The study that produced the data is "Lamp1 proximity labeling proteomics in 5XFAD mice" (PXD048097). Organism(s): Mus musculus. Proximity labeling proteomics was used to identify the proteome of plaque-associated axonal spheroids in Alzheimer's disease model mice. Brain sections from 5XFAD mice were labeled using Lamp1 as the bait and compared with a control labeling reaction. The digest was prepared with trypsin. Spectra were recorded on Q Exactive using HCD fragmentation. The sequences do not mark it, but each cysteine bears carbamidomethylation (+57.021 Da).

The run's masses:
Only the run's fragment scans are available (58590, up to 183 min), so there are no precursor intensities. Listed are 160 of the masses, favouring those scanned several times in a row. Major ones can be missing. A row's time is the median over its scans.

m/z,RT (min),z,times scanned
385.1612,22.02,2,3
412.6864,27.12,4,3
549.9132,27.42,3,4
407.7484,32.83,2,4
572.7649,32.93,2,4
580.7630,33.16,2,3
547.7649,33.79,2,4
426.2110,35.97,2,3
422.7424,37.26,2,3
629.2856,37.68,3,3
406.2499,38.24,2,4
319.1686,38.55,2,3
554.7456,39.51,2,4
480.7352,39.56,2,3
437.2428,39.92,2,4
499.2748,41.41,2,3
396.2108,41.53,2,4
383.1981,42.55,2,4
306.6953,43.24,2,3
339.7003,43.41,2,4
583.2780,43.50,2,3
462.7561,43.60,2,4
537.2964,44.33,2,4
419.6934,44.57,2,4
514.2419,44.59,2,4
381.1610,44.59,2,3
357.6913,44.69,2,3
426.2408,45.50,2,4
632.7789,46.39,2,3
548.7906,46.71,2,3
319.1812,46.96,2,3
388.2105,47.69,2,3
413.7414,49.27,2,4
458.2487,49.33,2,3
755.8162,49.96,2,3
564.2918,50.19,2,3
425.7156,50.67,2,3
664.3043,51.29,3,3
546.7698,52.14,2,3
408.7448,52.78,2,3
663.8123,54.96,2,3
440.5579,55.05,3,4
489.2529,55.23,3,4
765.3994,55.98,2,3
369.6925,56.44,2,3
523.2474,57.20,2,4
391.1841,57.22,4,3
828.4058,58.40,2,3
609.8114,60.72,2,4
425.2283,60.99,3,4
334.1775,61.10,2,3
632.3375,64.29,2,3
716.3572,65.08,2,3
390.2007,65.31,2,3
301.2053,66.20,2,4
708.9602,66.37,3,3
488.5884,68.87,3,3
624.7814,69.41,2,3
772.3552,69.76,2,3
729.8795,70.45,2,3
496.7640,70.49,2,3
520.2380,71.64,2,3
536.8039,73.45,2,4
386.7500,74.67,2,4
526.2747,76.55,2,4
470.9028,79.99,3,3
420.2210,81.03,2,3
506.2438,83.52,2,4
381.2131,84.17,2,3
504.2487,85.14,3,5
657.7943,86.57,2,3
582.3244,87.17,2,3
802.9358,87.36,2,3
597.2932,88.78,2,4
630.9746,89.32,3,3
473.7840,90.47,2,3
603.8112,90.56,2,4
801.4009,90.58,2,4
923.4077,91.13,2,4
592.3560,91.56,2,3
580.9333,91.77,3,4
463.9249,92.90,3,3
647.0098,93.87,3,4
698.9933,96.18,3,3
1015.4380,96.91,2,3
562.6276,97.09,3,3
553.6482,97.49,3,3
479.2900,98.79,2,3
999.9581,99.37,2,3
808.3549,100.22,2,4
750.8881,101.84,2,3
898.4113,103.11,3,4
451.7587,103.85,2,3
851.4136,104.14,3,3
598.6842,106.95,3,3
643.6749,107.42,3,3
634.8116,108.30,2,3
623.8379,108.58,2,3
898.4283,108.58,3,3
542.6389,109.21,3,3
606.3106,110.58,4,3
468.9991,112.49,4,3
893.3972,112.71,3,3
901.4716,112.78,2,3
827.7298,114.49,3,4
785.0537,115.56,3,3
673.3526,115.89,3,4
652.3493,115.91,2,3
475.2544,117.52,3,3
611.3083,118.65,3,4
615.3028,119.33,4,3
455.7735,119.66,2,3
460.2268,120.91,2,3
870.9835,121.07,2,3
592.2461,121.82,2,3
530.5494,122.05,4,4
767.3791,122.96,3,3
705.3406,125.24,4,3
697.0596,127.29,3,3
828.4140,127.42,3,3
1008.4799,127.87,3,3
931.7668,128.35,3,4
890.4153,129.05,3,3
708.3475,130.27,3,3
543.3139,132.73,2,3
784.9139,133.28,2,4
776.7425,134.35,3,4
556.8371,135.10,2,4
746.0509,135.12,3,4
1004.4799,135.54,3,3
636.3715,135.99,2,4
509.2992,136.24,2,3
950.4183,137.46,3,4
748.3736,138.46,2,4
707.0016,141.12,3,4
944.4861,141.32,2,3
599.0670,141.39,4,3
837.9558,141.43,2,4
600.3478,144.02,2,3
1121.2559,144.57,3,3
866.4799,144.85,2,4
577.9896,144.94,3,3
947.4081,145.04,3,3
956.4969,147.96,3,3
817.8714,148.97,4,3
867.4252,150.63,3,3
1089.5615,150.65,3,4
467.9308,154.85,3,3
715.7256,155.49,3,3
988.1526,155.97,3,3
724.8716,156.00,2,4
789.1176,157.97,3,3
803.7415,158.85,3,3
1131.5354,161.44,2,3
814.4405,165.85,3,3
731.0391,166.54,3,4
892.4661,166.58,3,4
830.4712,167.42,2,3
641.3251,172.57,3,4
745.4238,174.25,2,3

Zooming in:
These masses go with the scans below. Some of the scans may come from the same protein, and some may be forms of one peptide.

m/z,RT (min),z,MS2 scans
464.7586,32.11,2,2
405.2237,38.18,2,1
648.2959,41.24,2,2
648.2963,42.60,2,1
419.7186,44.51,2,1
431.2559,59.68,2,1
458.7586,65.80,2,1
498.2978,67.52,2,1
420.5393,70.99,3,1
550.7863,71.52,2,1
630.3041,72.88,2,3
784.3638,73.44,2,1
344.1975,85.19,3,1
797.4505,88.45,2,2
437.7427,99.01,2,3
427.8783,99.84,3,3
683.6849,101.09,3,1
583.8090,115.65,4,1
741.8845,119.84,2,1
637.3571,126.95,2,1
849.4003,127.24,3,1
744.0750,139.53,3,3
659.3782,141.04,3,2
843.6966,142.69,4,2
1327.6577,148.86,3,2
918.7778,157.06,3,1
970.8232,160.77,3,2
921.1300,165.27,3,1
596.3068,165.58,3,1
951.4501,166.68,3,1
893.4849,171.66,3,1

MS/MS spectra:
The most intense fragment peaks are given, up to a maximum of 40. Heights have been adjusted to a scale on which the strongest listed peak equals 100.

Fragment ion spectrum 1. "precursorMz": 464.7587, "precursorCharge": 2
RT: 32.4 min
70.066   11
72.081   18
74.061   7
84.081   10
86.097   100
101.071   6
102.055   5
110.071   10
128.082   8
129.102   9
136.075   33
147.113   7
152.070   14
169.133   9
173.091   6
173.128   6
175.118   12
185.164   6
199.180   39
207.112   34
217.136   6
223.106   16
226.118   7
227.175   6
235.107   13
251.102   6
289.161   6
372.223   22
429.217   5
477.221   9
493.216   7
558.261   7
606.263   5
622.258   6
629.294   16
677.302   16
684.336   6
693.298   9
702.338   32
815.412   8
First choice: IISENPQK
P(correct): 0.95
Peaks accounted for:
70.066 → imm. P
84.081 → imm. K-NH3
86.097 → imm. L/I
101.071 → imm. Q
102.055 → imm. E
129.102 → y1-H2O
147.113 → y1
199.180 → a2
226.118 → int. PQ
227.175 → b2
372.223 → y3
684.336 → y6-H2O
702.338 → y6

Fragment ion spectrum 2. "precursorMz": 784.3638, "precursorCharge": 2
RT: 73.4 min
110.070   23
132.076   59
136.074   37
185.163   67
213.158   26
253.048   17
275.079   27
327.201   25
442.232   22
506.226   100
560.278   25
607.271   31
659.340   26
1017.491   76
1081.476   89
First choice: LVNCPETFTPDM[+15.9949]K
P(correct): 0.90
Peaks accounted for:
185.163 → a2
213.158 → b2
275.079 → int. NC
327.201 → b3
506.226 → y4
607.271 → y5
1081.476 → y9

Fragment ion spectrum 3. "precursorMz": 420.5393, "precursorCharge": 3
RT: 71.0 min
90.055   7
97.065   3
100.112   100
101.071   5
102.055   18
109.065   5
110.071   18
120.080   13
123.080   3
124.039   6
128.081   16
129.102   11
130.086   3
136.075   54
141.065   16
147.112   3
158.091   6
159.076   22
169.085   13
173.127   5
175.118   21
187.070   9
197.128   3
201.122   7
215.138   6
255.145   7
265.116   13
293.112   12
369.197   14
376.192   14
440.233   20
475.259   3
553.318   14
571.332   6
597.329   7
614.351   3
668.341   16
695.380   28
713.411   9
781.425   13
First choice: GEYEIDIAGHR
P(correct): 0.99
Peaks accounted for:
102.055 → imm. E
110.071 → imm. H
136.075 → imm. Y
158.091 → y1-NH3
159.076 → a2
175.118 → y1
187.070 → b2
369.197 → y3
440.233 → y4
553.318 → y5
668.341 → y6
781.425 → y7

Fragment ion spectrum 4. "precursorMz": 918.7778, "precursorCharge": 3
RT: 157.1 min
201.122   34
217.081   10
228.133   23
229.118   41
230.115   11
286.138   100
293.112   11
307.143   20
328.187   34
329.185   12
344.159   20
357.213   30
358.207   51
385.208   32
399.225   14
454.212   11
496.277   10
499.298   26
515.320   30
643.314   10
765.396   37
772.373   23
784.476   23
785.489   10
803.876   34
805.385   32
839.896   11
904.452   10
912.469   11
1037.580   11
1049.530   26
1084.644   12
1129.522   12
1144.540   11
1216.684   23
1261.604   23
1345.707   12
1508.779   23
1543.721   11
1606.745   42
First choice: AVDVLSELSYAPM[+15.9949]TPDHFPTLFCK
P(correct): 0.90
Peaks accounted for:
286.138 → b3
307.143 → y2
328.187 → int. DVL
357.213 → a4
385.208 → b4
454.212 → y3
765.396 → y6
803.876 → y13++
912.469 → y7
1049.530 → y8
1261.604 → y10
1606.745 → y13

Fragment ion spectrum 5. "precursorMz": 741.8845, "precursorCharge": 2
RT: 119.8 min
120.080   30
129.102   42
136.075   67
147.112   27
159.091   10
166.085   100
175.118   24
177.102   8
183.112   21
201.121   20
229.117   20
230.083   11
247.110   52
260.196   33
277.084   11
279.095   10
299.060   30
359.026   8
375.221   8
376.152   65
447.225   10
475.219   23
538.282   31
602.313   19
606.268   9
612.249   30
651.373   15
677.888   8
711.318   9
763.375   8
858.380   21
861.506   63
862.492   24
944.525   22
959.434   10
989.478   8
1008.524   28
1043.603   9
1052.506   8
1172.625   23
First choice: VM[+15.9949]EVM[+15.9949]PLIYDLK
P(correct): 0.99
Peaks accounted for:
129.102 → y1-H2O
136.075 → imm. Y
147.112 → y1
183.112 → b2-CH4SO
201.121 → int. EV-CO
229.117 → int. EV
247.110 → b2
260.196 → y2
277.084 → int. M[+15.9949]E
279.095 → int. YD
375.221 → y3
376.152 → b3
447.225 → a4
475.219 → b4
538.282 → y4
602.313 → int. PLIYD
651.373 → y5
861.506 → y7
1008.524 → y8
1043.603 → y9-CH4SO

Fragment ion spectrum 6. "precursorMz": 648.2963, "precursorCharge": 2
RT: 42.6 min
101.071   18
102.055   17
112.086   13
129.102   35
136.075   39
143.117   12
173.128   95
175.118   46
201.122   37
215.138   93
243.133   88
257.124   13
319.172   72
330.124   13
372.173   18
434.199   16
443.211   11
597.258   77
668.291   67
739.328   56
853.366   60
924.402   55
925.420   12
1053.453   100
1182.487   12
First choice: LEEGQATSW[+31.9898]SR
P(correct): 0.85
Peaks accounted for:
101.071 → imm. Q
102.055 → imm. E
112.086 → imm. R-NH3
175.118 → y1
215.138 → a2
243.133 → b2
257.124 → int. GQA
372.173 → b3
434.199 → y7++
668.291 → y5
739.328 → y6
924.402 → y8
1053.453 → y9
1182.487 → y10

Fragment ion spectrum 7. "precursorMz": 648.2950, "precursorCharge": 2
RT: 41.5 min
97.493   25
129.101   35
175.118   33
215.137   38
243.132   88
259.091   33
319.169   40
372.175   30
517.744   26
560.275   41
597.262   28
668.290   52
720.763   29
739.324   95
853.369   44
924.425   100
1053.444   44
Same precursor as scan 6. Shared peaks include scan 6's b2, b3, y1, y5, y6 and y9.
First choice: LEEGQATSW[+31.9898]SR
P(correct): 0.85
Peaks accounted for:
175.118 → y1
215.137 → a2
243.132 → b2
259.091 → int. EE
372.175 → b3
668.290 → y5
739.324 → y6
924.425 → y8
1053.444 → y9

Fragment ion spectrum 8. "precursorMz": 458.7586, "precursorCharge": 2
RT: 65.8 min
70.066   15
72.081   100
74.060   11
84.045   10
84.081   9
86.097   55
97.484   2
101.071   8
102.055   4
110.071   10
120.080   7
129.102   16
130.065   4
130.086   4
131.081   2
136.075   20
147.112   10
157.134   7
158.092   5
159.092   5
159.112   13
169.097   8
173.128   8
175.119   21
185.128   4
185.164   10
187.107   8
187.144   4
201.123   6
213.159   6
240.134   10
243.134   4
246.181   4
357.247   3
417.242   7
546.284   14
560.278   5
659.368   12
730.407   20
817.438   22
First choice: VSALEIER
P(correct): 0.99
Peaks accounted for:
72.081 → imm. V
84.045 → imm. E-H2O
86.097 → imm. L/I
102.055 → imm. E
157.134 → int. AL-CO
158.092 → y1-NH3
159.112 → a2
169.097 → b2-H2O
175.119 → y1
185.128 → int. AL
187.107 → b2
240.134 → b3-H2O
243.134 → int. LE
417.242 → y3
546.284 → y4
659.368 → y5
730.407 → y6
817.438 → y7

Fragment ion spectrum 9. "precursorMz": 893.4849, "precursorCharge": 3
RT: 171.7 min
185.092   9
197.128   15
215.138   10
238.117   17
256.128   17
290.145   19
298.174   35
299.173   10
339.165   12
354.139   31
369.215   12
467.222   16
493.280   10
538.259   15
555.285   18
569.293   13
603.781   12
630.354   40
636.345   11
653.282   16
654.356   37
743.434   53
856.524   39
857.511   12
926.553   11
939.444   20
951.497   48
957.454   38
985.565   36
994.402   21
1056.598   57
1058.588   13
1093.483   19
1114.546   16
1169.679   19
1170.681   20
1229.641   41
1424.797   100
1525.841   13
First choice: QQNLAVSESPVTPSALAELLNLLDR
P(correct): 0.99
Peaks accounted for:
185.092 → int. SP
197.128 → int. PV
238.117 → int. PSA-H2O
256.128 → int. PSA
290.145 → y2
298.174 → int. PVT
354.139 → b3-NH3
467.222 → b4-NH3
493.280 → y8++
538.259 → b5-NH3
555.285 → b5
569.293 → int. PSALAE
630.354 → y5
636.345 → b6-H2O
654.356 → b6
743.434 → y6
856.524 → y7
939.444 → b9-H2O
957.454 → b9
985.565 → y8
1056.598 → y9
1169.679 → y10
1170.681 → y10 iso1
1424.797 → y13
1525.841 → y14

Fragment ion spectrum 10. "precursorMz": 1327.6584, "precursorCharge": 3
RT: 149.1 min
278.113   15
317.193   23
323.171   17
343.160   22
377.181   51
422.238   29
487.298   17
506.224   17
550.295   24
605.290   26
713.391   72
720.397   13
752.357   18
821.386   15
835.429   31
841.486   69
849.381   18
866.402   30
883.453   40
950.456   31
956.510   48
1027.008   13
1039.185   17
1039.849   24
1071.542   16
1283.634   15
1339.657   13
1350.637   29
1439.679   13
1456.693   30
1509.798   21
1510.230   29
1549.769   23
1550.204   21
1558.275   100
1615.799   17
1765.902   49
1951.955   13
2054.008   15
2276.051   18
First choice: VYNLDFNPPQVQGIDDITGEPLVQQEDDKPEAVAAR
P(correct): 0.90
Peaks accounted for:
278.113 → int. YN
317.193 → y3
323.171 → int. PPQ
343.160 → int. NLD
377.181 → b3
422.238 → int. PPQV
487.298 → y5
506.224 → int. YNLD
550.295 → int. PPQVQ
605.290 → b5
713.391 → y7
752.357 → b6
841.486 → y8
849.381 → b7-NH3
866.402 → b7
883.453 → y16++
956.510 → y9
1027.008 → y19++
1071.542 → y10
1283.634 → y24++
1439.679 → y13-NH3
1456.693 → y13
1549.769 → y29-NH3++
1558.275 → y29++
1765.902 → y16
1951.955 → y18

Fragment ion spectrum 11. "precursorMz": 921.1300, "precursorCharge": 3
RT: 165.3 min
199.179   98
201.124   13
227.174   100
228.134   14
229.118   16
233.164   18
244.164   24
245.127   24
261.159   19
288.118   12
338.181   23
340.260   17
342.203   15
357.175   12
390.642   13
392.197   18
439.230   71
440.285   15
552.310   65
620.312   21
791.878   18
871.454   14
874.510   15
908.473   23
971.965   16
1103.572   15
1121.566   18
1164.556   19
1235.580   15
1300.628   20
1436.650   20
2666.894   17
First choice: LILLDSTPFFLDSNEM[+15.9949]ENILTYR via the M+1 peak
P(correct): 0.75
Alternatives: LILLDSTPFFLDSN[+0.9840]EM[+15.9949]ENILTYR, probability 0.10
Either deamidation, or the instrument picked a heavier isotope.
Peaks accounted for, taking the likeliest candidate:
199.179 → a2
201.124 → int. LD-CO
227.174 → b2
228.134 → int. NI
229.118 → int. LD
233.164 → int. FL-CO
245.127 → int. PF
261.159 → int. FL
338.181 → y2
340.260 → b3
342.203 → int. LLD
357.175 → int. ENI
392.197 → int. PFF
439.230 → y3
552.310 → y4
908.473 → y7
1436.650 → y12-CH4SO

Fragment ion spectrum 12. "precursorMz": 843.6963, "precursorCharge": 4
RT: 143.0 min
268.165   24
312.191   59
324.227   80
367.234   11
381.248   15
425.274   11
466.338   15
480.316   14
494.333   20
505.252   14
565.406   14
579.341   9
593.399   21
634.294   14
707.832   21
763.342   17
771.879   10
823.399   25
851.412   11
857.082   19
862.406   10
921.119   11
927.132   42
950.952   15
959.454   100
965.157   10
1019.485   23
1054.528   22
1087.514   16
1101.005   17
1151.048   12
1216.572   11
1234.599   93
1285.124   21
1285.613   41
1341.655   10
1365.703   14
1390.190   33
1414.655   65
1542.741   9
First choice: LGVPLLPLTPAVYHGATEKPTEQPVEESGWR
P(correct): 0.98
Peaks accounted for:
268.165 → int. PAV
312.191 → int. PLT
324.227 → int. PLL
367.234 → b4
425.274 → int. LPLT
480.316 → b5
505.252 → y4
565.406 → a6
593.399 → b6
634.294 → y5
707.832 → y12++
763.342 → y6
771.879 → y13++
823.399 → y22+++
857.082 → y23+++
862.406 → y7
927.132 → y25+++
950.952 → y17++
959.454 → y8
1019.485 → y18++
1087.514 → y9
1101.005 → y19++
1216.572 → y10
1234.599 → y22++
1285.124 → y23++
1341.655 → y24++
1390.190 → y25++
1414.655 → y12
1542.741 → y13

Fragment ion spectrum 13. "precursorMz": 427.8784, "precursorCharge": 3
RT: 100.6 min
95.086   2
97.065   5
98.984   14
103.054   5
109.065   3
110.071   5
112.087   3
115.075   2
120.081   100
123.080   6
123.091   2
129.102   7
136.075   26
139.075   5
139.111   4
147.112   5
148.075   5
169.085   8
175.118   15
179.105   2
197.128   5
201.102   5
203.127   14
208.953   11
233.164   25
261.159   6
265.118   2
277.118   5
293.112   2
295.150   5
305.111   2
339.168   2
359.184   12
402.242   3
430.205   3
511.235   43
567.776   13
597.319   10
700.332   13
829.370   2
First choice: FLEQSMRENK
P(correct): 0.90
Peaks accounted for:
112.087 → imm. R-NH3
120.081 → imm. F
129.102 → y1-H2O
147.112 → y1
233.164 → a2
261.159 → b2
339.168 → y5++
511.235 → b8++
567.776 → y9++

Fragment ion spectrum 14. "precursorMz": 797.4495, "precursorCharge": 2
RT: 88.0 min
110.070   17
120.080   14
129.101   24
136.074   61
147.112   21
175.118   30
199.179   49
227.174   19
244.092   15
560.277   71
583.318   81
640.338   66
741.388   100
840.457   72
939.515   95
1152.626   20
First choice: LLSGANVVVTGPPNAGK
P(correct): 0.99
Peaks accounted for:
129.101 → y1-H2O
147.112 → y1
199.179 → a2
227.174 → b2
583.318 → y6
640.338 → y7
741.388 → y8
840.457 → y9
939.515 → y10
1152.626 → y12

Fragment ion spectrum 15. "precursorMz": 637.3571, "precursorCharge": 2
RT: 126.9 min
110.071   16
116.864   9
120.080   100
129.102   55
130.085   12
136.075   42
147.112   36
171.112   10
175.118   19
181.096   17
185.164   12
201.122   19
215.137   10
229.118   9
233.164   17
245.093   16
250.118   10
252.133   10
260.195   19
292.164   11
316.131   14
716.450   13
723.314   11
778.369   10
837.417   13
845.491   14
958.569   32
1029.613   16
First choice: M[+15.9949]PALETLEILK
P(correct): 0.99
Peaks accounted for:
129.102 → y1-H2O
130.085 → y1-NH3
147.112 → y1
181.096 → b2-CH4SO
245.093 → b2
252.133 → b3-CH4SO
260.195 → y2
316.131 → b3
716.450 → y6
845.491 → y7
958.569 → y8
1029.613 → y9

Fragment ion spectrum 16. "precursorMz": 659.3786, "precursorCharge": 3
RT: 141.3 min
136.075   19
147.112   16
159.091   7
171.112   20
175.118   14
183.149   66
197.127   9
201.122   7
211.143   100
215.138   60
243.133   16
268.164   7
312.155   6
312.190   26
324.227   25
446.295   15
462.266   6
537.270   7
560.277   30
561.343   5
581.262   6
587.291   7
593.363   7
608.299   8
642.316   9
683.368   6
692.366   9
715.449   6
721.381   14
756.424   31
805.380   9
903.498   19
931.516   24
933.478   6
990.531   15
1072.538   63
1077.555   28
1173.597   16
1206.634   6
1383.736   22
First choice: LGVPLLPLTPAVYHGATEK
P(correct): 0.90
Peaks accounted for:
136.075 → imm. Y
147.112 → y1
171.112 → b2
268.164 → int. PAV
312.190 → int. PLT
324.227 → int. PLL
587.291 → y11++
642.316 → y6
683.368 → y13-H2O++
692.366 → y13++
805.380 → y7
903.498 → y17++
1072.538 → y10
1173.597 → y11
1383.736 → y13

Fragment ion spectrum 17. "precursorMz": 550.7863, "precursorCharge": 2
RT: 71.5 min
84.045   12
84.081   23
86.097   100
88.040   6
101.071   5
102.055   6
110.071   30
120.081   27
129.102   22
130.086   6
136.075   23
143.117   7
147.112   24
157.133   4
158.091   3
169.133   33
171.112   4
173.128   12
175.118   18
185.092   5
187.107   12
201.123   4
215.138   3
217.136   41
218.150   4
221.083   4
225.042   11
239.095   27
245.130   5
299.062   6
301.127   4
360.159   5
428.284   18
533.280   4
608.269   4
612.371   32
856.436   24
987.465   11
First choice: IMDEPSPLAK
P(correct): 0.99
Peaks accounted for:
84.045 → imm. E-H2O
84.081 → imm. K-NH3
86.097 → imm. L/I
88.040 → imm. D
102.055 → imm. E
129.102 → y1-H2O
130.086 → y1-NH3
147.112 → y1
185.092 → int. PS
201.123 → y2-NH3
217.136 → a2
218.150 → y2
245.130 → b2
360.159 → b3
428.284 → y4
612.371 → y6
856.436 → y8
987.465 → y9

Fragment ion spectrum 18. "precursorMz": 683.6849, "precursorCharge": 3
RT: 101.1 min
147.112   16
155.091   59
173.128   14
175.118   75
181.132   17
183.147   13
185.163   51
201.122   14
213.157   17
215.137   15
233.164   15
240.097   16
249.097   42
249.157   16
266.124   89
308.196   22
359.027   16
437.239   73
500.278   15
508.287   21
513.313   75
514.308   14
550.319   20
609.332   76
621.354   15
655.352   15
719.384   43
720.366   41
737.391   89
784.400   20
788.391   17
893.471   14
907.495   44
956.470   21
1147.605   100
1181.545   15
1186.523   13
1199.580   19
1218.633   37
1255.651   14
First choice: LYHQLEQETGIQTGYLR
P(correct): 0.99
Peaks accounted for:
175.118 → y1
249.157 → a2
508.287 → y4
609.332 → y5
655.352 → b5
719.384 → y6-H2O
720.366 → y6-NH3
737.391 → y6
784.400 → b6
907.495 → y8
1181.545 → b10-H2O

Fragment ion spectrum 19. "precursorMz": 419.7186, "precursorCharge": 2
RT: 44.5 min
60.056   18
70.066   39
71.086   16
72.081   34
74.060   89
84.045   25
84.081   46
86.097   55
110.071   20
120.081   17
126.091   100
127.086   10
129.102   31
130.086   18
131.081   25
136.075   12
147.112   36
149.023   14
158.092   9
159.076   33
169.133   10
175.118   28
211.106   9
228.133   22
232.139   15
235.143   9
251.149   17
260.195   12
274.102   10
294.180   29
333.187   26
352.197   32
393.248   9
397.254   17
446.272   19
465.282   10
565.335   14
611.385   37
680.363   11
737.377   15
First choice: TGDTAVFK
P(correct): 0.99
Peaks accounted for:
72.081 → imm. V
74.060 → a1
84.081 → imm. K-NH3
120.081 → imm. F
129.102 → y1-H2O
130.086 → y1-NH3
131.081 → a2
147.112 → y1
159.076 → b2
274.102 → b3
294.180 → y2
393.248 → y3
446.272 → y4-H2O
565.335 → y5
680.363 → y6
737.377 → y7

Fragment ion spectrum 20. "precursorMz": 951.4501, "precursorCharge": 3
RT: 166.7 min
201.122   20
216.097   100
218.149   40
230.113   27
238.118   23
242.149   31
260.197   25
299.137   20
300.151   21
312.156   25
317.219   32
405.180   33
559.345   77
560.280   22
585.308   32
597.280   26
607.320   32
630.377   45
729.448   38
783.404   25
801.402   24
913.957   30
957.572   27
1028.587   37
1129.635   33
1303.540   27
First choice: no peptide assigned

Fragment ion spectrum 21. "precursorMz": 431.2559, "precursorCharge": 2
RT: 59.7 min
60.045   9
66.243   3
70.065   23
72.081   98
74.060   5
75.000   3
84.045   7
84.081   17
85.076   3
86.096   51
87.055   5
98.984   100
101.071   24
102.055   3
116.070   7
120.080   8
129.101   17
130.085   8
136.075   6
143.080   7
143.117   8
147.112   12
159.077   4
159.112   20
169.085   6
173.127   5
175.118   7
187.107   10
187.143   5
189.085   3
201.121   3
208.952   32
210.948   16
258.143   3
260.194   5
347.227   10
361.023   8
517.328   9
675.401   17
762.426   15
First choice: VSSAGLSLK
P(correct): 0.99
Peaks accounted for:
60.045 → imm. S
72.081 → imm. V
84.081 → imm. K-NH3
86.096 → imm. L/I
129.101 → y1-H2O
130.085 → y1-NH3
147.112 → y1
159.077 → int. SA
159.112 → a2
173.127 → int. LS-CO
187.107 → b2
201.121 → int. LS
258.143 → int. GLS
260.194 → y2
347.227 → y3
517.328 → y5
675.401 → y7
762.426 → y8

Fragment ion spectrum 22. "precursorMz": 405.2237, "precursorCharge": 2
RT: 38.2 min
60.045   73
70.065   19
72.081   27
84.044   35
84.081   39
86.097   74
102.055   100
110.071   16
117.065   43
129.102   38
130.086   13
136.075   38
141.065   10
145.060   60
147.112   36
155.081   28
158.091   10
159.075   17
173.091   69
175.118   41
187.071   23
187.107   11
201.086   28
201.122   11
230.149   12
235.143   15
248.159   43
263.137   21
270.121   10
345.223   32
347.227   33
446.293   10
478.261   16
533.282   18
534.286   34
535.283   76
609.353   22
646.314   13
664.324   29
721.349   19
First choice: AEYVVTK
P(correct): 0.99
Peaks accounted for:
72.081 → imm. V
84.044 → imm. E-H2O
84.081 → imm. K-NH3
102.055 → imm. E
129.102 → y1-H2O
130.086 → y1-NH3
136.075 → imm. Y
147.112 → y1
173.091 → a2
201.086 → b2
230.149 → y2-H2O
248.159 → y2
347.227 → y3
446.293 → y4
609.353 → y5

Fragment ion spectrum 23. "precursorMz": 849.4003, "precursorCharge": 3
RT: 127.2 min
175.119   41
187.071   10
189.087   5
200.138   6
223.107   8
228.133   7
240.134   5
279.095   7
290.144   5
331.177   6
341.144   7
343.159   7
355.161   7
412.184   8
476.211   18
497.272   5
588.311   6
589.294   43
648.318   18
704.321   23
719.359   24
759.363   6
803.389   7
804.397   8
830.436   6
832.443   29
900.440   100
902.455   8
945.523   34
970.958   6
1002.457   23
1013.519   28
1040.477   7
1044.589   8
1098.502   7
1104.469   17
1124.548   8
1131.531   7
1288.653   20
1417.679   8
First choice: ADVGSIGGTM[+15.9949]SHEFQLPVDIGEDR
P(correct): 0.99
Peaks accounted for:
175.119 → y1
187.071 → b2
228.133 → int. IGG
290.144 → y2
343.159 → b4
412.184 → b5-H2O
476.211 → y4
589.294 → y5
704.321 → y6
803.389 → y7
900.440 → y8
1002.457 → y18++
1013.519 → y9
1124.548 → y10-NH3
1288.653 → y11
1417.679 → y12

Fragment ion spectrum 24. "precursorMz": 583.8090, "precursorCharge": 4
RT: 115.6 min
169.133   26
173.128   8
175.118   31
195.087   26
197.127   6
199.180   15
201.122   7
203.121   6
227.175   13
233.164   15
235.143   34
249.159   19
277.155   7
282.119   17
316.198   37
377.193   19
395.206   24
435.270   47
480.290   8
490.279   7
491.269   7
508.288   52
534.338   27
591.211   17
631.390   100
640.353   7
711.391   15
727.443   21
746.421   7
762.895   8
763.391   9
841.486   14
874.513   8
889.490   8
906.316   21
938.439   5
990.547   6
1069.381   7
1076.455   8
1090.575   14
First choice: GHSLLPTTPEAHTDGSVPVFIR via the M+1 peak
P(correct): 0.99
Peaks accounted for:
169.133 → int. VP-CO
173.128 → int. SL-CO
175.118 → y1
195.087 → b2
197.127 → int. VP
199.180 → int. LL-CO
201.122 → int. SL
227.175 → int. LL
282.119 → b3
316.198 → y5++
377.193 → b4-H2O
395.206 → b4
435.270 → y3
480.290 → a5
490.279 → b5-H2O
508.288 → b5
534.338 → y4
631.390 → y5
762.895 → y14++
763.391 → y14++ iso1
874.513 → y8
1090.575 → y10

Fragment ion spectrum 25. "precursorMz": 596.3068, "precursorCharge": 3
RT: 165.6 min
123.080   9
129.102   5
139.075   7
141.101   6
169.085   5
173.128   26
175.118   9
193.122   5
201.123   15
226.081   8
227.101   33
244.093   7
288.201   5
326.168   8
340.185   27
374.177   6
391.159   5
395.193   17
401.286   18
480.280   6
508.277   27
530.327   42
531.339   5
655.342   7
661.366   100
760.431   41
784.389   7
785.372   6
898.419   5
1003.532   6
First choice: PAPEIFENEVMELLR
P(correct): 0.99
Peaks accounted for:
141.101 → a2
175.118 → y1
226.081 → int. EN-H2O
227.101 → int. PE
244.093 → int. EN
288.201 → y2
340.185 → int. PEI
391.159 → int. FEN
395.193 → b4
401.286 → y3
480.280 → a5
508.277 → b5
530.327 → y4
655.342 → b6
661.366 → y5
760.431 → y6
784.389 → b7
898.419 → b8
1003.532 → y8

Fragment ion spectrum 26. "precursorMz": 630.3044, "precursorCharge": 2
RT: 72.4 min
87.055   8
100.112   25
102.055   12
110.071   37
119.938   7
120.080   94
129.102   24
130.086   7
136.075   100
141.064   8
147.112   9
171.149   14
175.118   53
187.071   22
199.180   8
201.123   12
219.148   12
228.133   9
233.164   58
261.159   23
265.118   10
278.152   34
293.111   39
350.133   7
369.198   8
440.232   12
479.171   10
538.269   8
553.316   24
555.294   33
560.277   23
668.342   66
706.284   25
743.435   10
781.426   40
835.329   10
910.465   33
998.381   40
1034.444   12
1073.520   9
The same neutral mass as scan 3, in a different charge state. The peaks in common include that scan's b2, y1, y3, y4, y5, y6 and y7.
First choice: GEYEIDIAGHR
P(correct): 0.99
Peaks accounted for:
102.055 → imm. E
110.071 → imm. H
136.075 → imm. Y
175.118 → y1
187.071 → b2
265.118 → int. EY-CO
293.111 → int. EY
350.133 → b3
369.198 → y3
440.232 → y4
479.171 → b4
553.316 → y5
668.342 → y6
781.426 → y7
910.465 → y8
1073.520 → y9

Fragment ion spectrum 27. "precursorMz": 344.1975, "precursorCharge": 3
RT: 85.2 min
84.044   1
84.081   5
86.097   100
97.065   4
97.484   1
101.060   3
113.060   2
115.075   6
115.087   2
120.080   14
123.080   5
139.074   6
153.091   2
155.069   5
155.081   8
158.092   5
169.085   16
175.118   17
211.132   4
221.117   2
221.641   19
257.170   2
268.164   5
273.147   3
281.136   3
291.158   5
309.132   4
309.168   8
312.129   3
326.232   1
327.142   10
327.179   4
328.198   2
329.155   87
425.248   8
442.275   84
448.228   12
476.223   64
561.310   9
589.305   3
First choice: RGDFIPGLR
P(correct): 0.98
Peaks accounted for:
86.097 → imm. L/I
120.080 → imm. F
155.081 → int. PG
158.092 → y1-NH3
175.118 → y1
221.641 → y4++
268.164 → int. IPG
312.129 → b3-NH3
328.198 → y3-NH3
329.155 → b3
425.248 → y4-NH3
442.275 → y4
448.228 → a4
476.223 → b4
561.310 → a5
589.305 → b5

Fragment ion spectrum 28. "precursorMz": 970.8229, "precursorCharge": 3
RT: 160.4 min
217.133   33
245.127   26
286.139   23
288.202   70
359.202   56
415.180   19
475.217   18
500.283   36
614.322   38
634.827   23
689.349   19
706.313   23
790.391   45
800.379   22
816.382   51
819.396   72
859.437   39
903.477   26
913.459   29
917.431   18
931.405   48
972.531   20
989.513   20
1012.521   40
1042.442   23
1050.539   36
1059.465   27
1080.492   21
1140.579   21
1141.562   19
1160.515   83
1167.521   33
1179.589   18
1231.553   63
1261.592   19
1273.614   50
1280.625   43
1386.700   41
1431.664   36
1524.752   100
First choice: DGIEPGHIPGSVNIPFTEFLTNEGLEK
P(correct): 0.99
Peaks accounted for:
286.139 → b3
415.180 → b4
475.217 → int. PFTE
689.349 → y6
706.313 → b7
790.391 → y7
819.396 → b8
903.477 → y8
1050.539 → y9
1141.562 → b12-H2O
1179.589 → y10
1273.614 → b13
1280.625 → y11
1386.700 → b14
1524.752 → y13

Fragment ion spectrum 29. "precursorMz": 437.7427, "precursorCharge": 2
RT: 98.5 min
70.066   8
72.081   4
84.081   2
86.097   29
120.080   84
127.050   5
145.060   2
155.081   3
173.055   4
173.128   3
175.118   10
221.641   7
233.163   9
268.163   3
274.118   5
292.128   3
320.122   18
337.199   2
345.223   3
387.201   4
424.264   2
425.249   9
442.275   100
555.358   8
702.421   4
Relative to scan 27, the neutral mass is about 156.10 Da lighter. Shared peaks include scan 27's y1, y4 and y4++. Moved by the same mass: that scan's b3 to 173.055 (b2 here), b4 to 320.122 (b3 here).
First choice: GDFIPGLR
P(correct): 0.99
Peaks accounted for:
70.066 → imm. P
86.097 → imm. L/I
120.080 → imm. F
145.060 → a2
155.081 → int. PG
173.055 → b2
175.118 → y1
221.641 → y4++
268.163 → int. IPG
292.128 → a3
320.122 → b3
345.223 → y3
424.264 → y4-H2O
425.249 → y4-NH3
442.275 → y4
555.358 → y5
702.421 → y6

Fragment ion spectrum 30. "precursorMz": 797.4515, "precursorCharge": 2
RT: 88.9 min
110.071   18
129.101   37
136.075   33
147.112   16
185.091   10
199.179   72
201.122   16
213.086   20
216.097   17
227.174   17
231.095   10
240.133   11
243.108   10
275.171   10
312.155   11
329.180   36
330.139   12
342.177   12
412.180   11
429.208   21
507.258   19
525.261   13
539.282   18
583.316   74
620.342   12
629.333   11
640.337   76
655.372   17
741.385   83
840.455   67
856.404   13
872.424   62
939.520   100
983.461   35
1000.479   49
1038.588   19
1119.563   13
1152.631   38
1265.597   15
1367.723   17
The same precursor as scan 14. Shared peaks include that scan's b2, y1, y6, y7, y8, y9, y10 and y12.
First choice: LLSGANVVVTGPPNAGK
P(correct): 0.99
Peaks accounted for:
129.101 → y1-H2O
147.112 → y1
199.179 → a2
201.122 → int. LS
216.097 → int. SGA
227.174 → b2
243.108 → int. GAN
275.171 → y3
329.180 → int. LSGA
330.139 → int. SGAN
342.177 → int. GANV
539.282 → b6-NH3
583.316 → y6
640.337 → y7
655.372 → b7
741.385 → y8
840.455 → y9
939.520 → y10
1038.588 → y11
1152.631 → y12
1367.723 → y15

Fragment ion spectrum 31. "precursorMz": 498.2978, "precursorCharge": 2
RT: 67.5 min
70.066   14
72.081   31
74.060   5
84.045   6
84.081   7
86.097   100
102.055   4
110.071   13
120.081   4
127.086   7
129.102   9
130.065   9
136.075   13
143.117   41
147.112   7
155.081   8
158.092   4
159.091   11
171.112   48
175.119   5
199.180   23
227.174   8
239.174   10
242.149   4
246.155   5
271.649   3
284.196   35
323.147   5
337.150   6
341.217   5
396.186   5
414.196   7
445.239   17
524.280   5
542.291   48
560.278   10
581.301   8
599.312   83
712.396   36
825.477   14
First choice: AVILGPPGSGK
P(correct): 0.99
Peaks accounted for:
70.066 → imm. P
72.081 → imm. V
84.081 → imm. K-NH3
86.097 → imm. L/I
127.086 → int. GP-CO
129.102 → y1-H2O
143.117 → a2
147.112 → y1
155.081 → int. GP
171.112 → b2
199.180 → int. IL-CO
227.174 → int. IL
271.649 → y6++
284.196 → b3
396.186 → int. PPGSG
445.239 → y5
524.280 → y6-H2O
542.291 → y6
581.301 → y7-H2O
599.312 → y7
712.396 → y8
825.477 → y9

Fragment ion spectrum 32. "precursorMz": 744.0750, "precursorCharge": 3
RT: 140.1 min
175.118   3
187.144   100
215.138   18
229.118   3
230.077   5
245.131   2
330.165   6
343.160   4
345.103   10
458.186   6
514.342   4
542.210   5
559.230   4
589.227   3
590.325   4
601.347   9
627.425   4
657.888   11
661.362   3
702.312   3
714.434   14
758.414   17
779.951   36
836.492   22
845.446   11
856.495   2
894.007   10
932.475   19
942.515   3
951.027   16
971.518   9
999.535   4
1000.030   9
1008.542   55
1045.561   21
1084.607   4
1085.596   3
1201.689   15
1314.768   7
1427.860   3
First choice: TLDNDIMLIKLSSP[+15.9949]VTLNAR
P(correct): 0.90
Peaks accounted for:
175.118 → y1
187.144 → a2
215.138 → b2
229.118 → int. LD
230.077 → int. DN
245.131 → int. IM
330.165 → b3
343.160 → int. LDN
345.103 → int. DND
458.186 → int. LDND
542.210 → b5-NH3
559.230 → b5
601.347 → y11++
657.888 → y12++
714.434 → y13++
779.951 → y14++
836.492 → y15++
894.007 → y16++
951.027 → y17++
999.535 → y18-H2O++
1000.030 → y18-NH3++
1008.542 → y18++
1201.689 → y11
1314.768 → y12
1427.860 → y13

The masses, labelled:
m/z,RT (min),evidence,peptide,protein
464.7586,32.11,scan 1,IISENPQK,Acsf3
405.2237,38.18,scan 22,AEYVVTK,Ndufs7
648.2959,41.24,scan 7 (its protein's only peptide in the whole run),LEEGQATSW[+31.9898]SR,Dagla (rests on one peptide)
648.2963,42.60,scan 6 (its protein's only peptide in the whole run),LEEGQATSW[+31.9898]SR,Dagla (rests on one peptide)
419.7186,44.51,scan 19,TGDTAVFK,Acsf3
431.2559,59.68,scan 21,VSSAGLSLK,Ina
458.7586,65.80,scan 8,VSALEIER,Acsf3
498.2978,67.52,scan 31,AVILGPPGSGK,Ak4
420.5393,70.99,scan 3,GEYEIDIAGHR,Pdpr
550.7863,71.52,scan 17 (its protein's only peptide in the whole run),IMDEPSPLAK,Acaca (rests on one peptide)
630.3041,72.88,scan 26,GEYEIDIAGHR,Pdpr
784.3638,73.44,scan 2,LVNCPETFTPDM[+15.9949]K,Pdpr
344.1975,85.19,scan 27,RGDFIPGLR,Pdha1
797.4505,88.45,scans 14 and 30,LLSGANVVVTGPPNAGK,Gtpbp3
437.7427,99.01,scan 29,GDFIPGLR,Pdha1
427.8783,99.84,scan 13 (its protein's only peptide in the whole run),FLEQSMRENK,Arhgef17 (rests on one peptide)
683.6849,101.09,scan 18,LYHQLEQETGIQTGYLR,Pdpr
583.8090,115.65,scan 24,GHSLLPTTPEAHTDGSVPVFIR via the M+1 peak,Acsf3
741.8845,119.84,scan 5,VM[+15.9949]EVM[+15.9949]PLIYDLK,Pdpr
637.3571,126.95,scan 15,M[+15.9949]PALETLEILK,Pdpr
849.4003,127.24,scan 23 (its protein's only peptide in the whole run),ADVGSIGGTM[+15.9949]SHEFQLPVDIGEDR,Pars2 (rests on one peptide)
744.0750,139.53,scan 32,TLDNDIMLIKLSSP[+15.9949]VTLNAR,Try10
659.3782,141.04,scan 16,LGVPLLPLTPAVYHGATEK,Acsf3
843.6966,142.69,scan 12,LGVPLLPLTPAVYHGATEKPTEQPVEESGWR,Acsf3
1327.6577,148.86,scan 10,VYNLDFNPPQVQGIDDITGEPLVQQEDDKPEAVAAR,Ak4
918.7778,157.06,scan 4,AVDVLSELSYAPM[+15.9949]TPDHFPTLFCK,Pdpr
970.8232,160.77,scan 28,DGIEPGHIPGSVNIPFTEFLTNEGLEK,Mpst
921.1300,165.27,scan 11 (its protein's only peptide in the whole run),LILLDSTPFFLDSNEM[+15.9949]ENILTYR via the M+1 peak (uncertain),Serhl (rests on one peptide)
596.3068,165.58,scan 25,PAPEIFENEVMELLR,Sdhaf2
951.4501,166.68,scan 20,not assigned,-
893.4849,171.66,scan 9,QQNLAVSESPVTPSALAELLNLLDR,Gatb

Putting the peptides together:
- Scans 1, 8, 12, 16, 19 and 24: 6 peptides of Malonate--CoA ligase ACSF3, mitochondrial (Acsf3, Q3URE1). These scans cover residues 28-49, 163-193, 388-395, 453-460 and 482-489 of its 583 residues.
- Scans 2, 3, 4, 5, 15, 18 and 26: 6 peptides of Pyruvate dehydrogenase phosphatase regulatory subunit, mitochondrial (Pdpr, Q7TSQ8). These scans cover residues 107-123, 342-365, 433-444, 630-653 and 837-847 of its 878 residues.
- Scans 10 and 31: 2 peptides of Adenylate kinase 4, mitochondrial (Ak4, Q9WUR9). These scans cover residues 8-18 and 135-170 of its 223 residues.
- Scans 27 and 29: 2 peptides of Pyruvate dehydrogenase E1 component subunit alpha, somatic form, mitochondrial (Pdha1, P35486). These scans cover residues 245-253 of its 390 residues.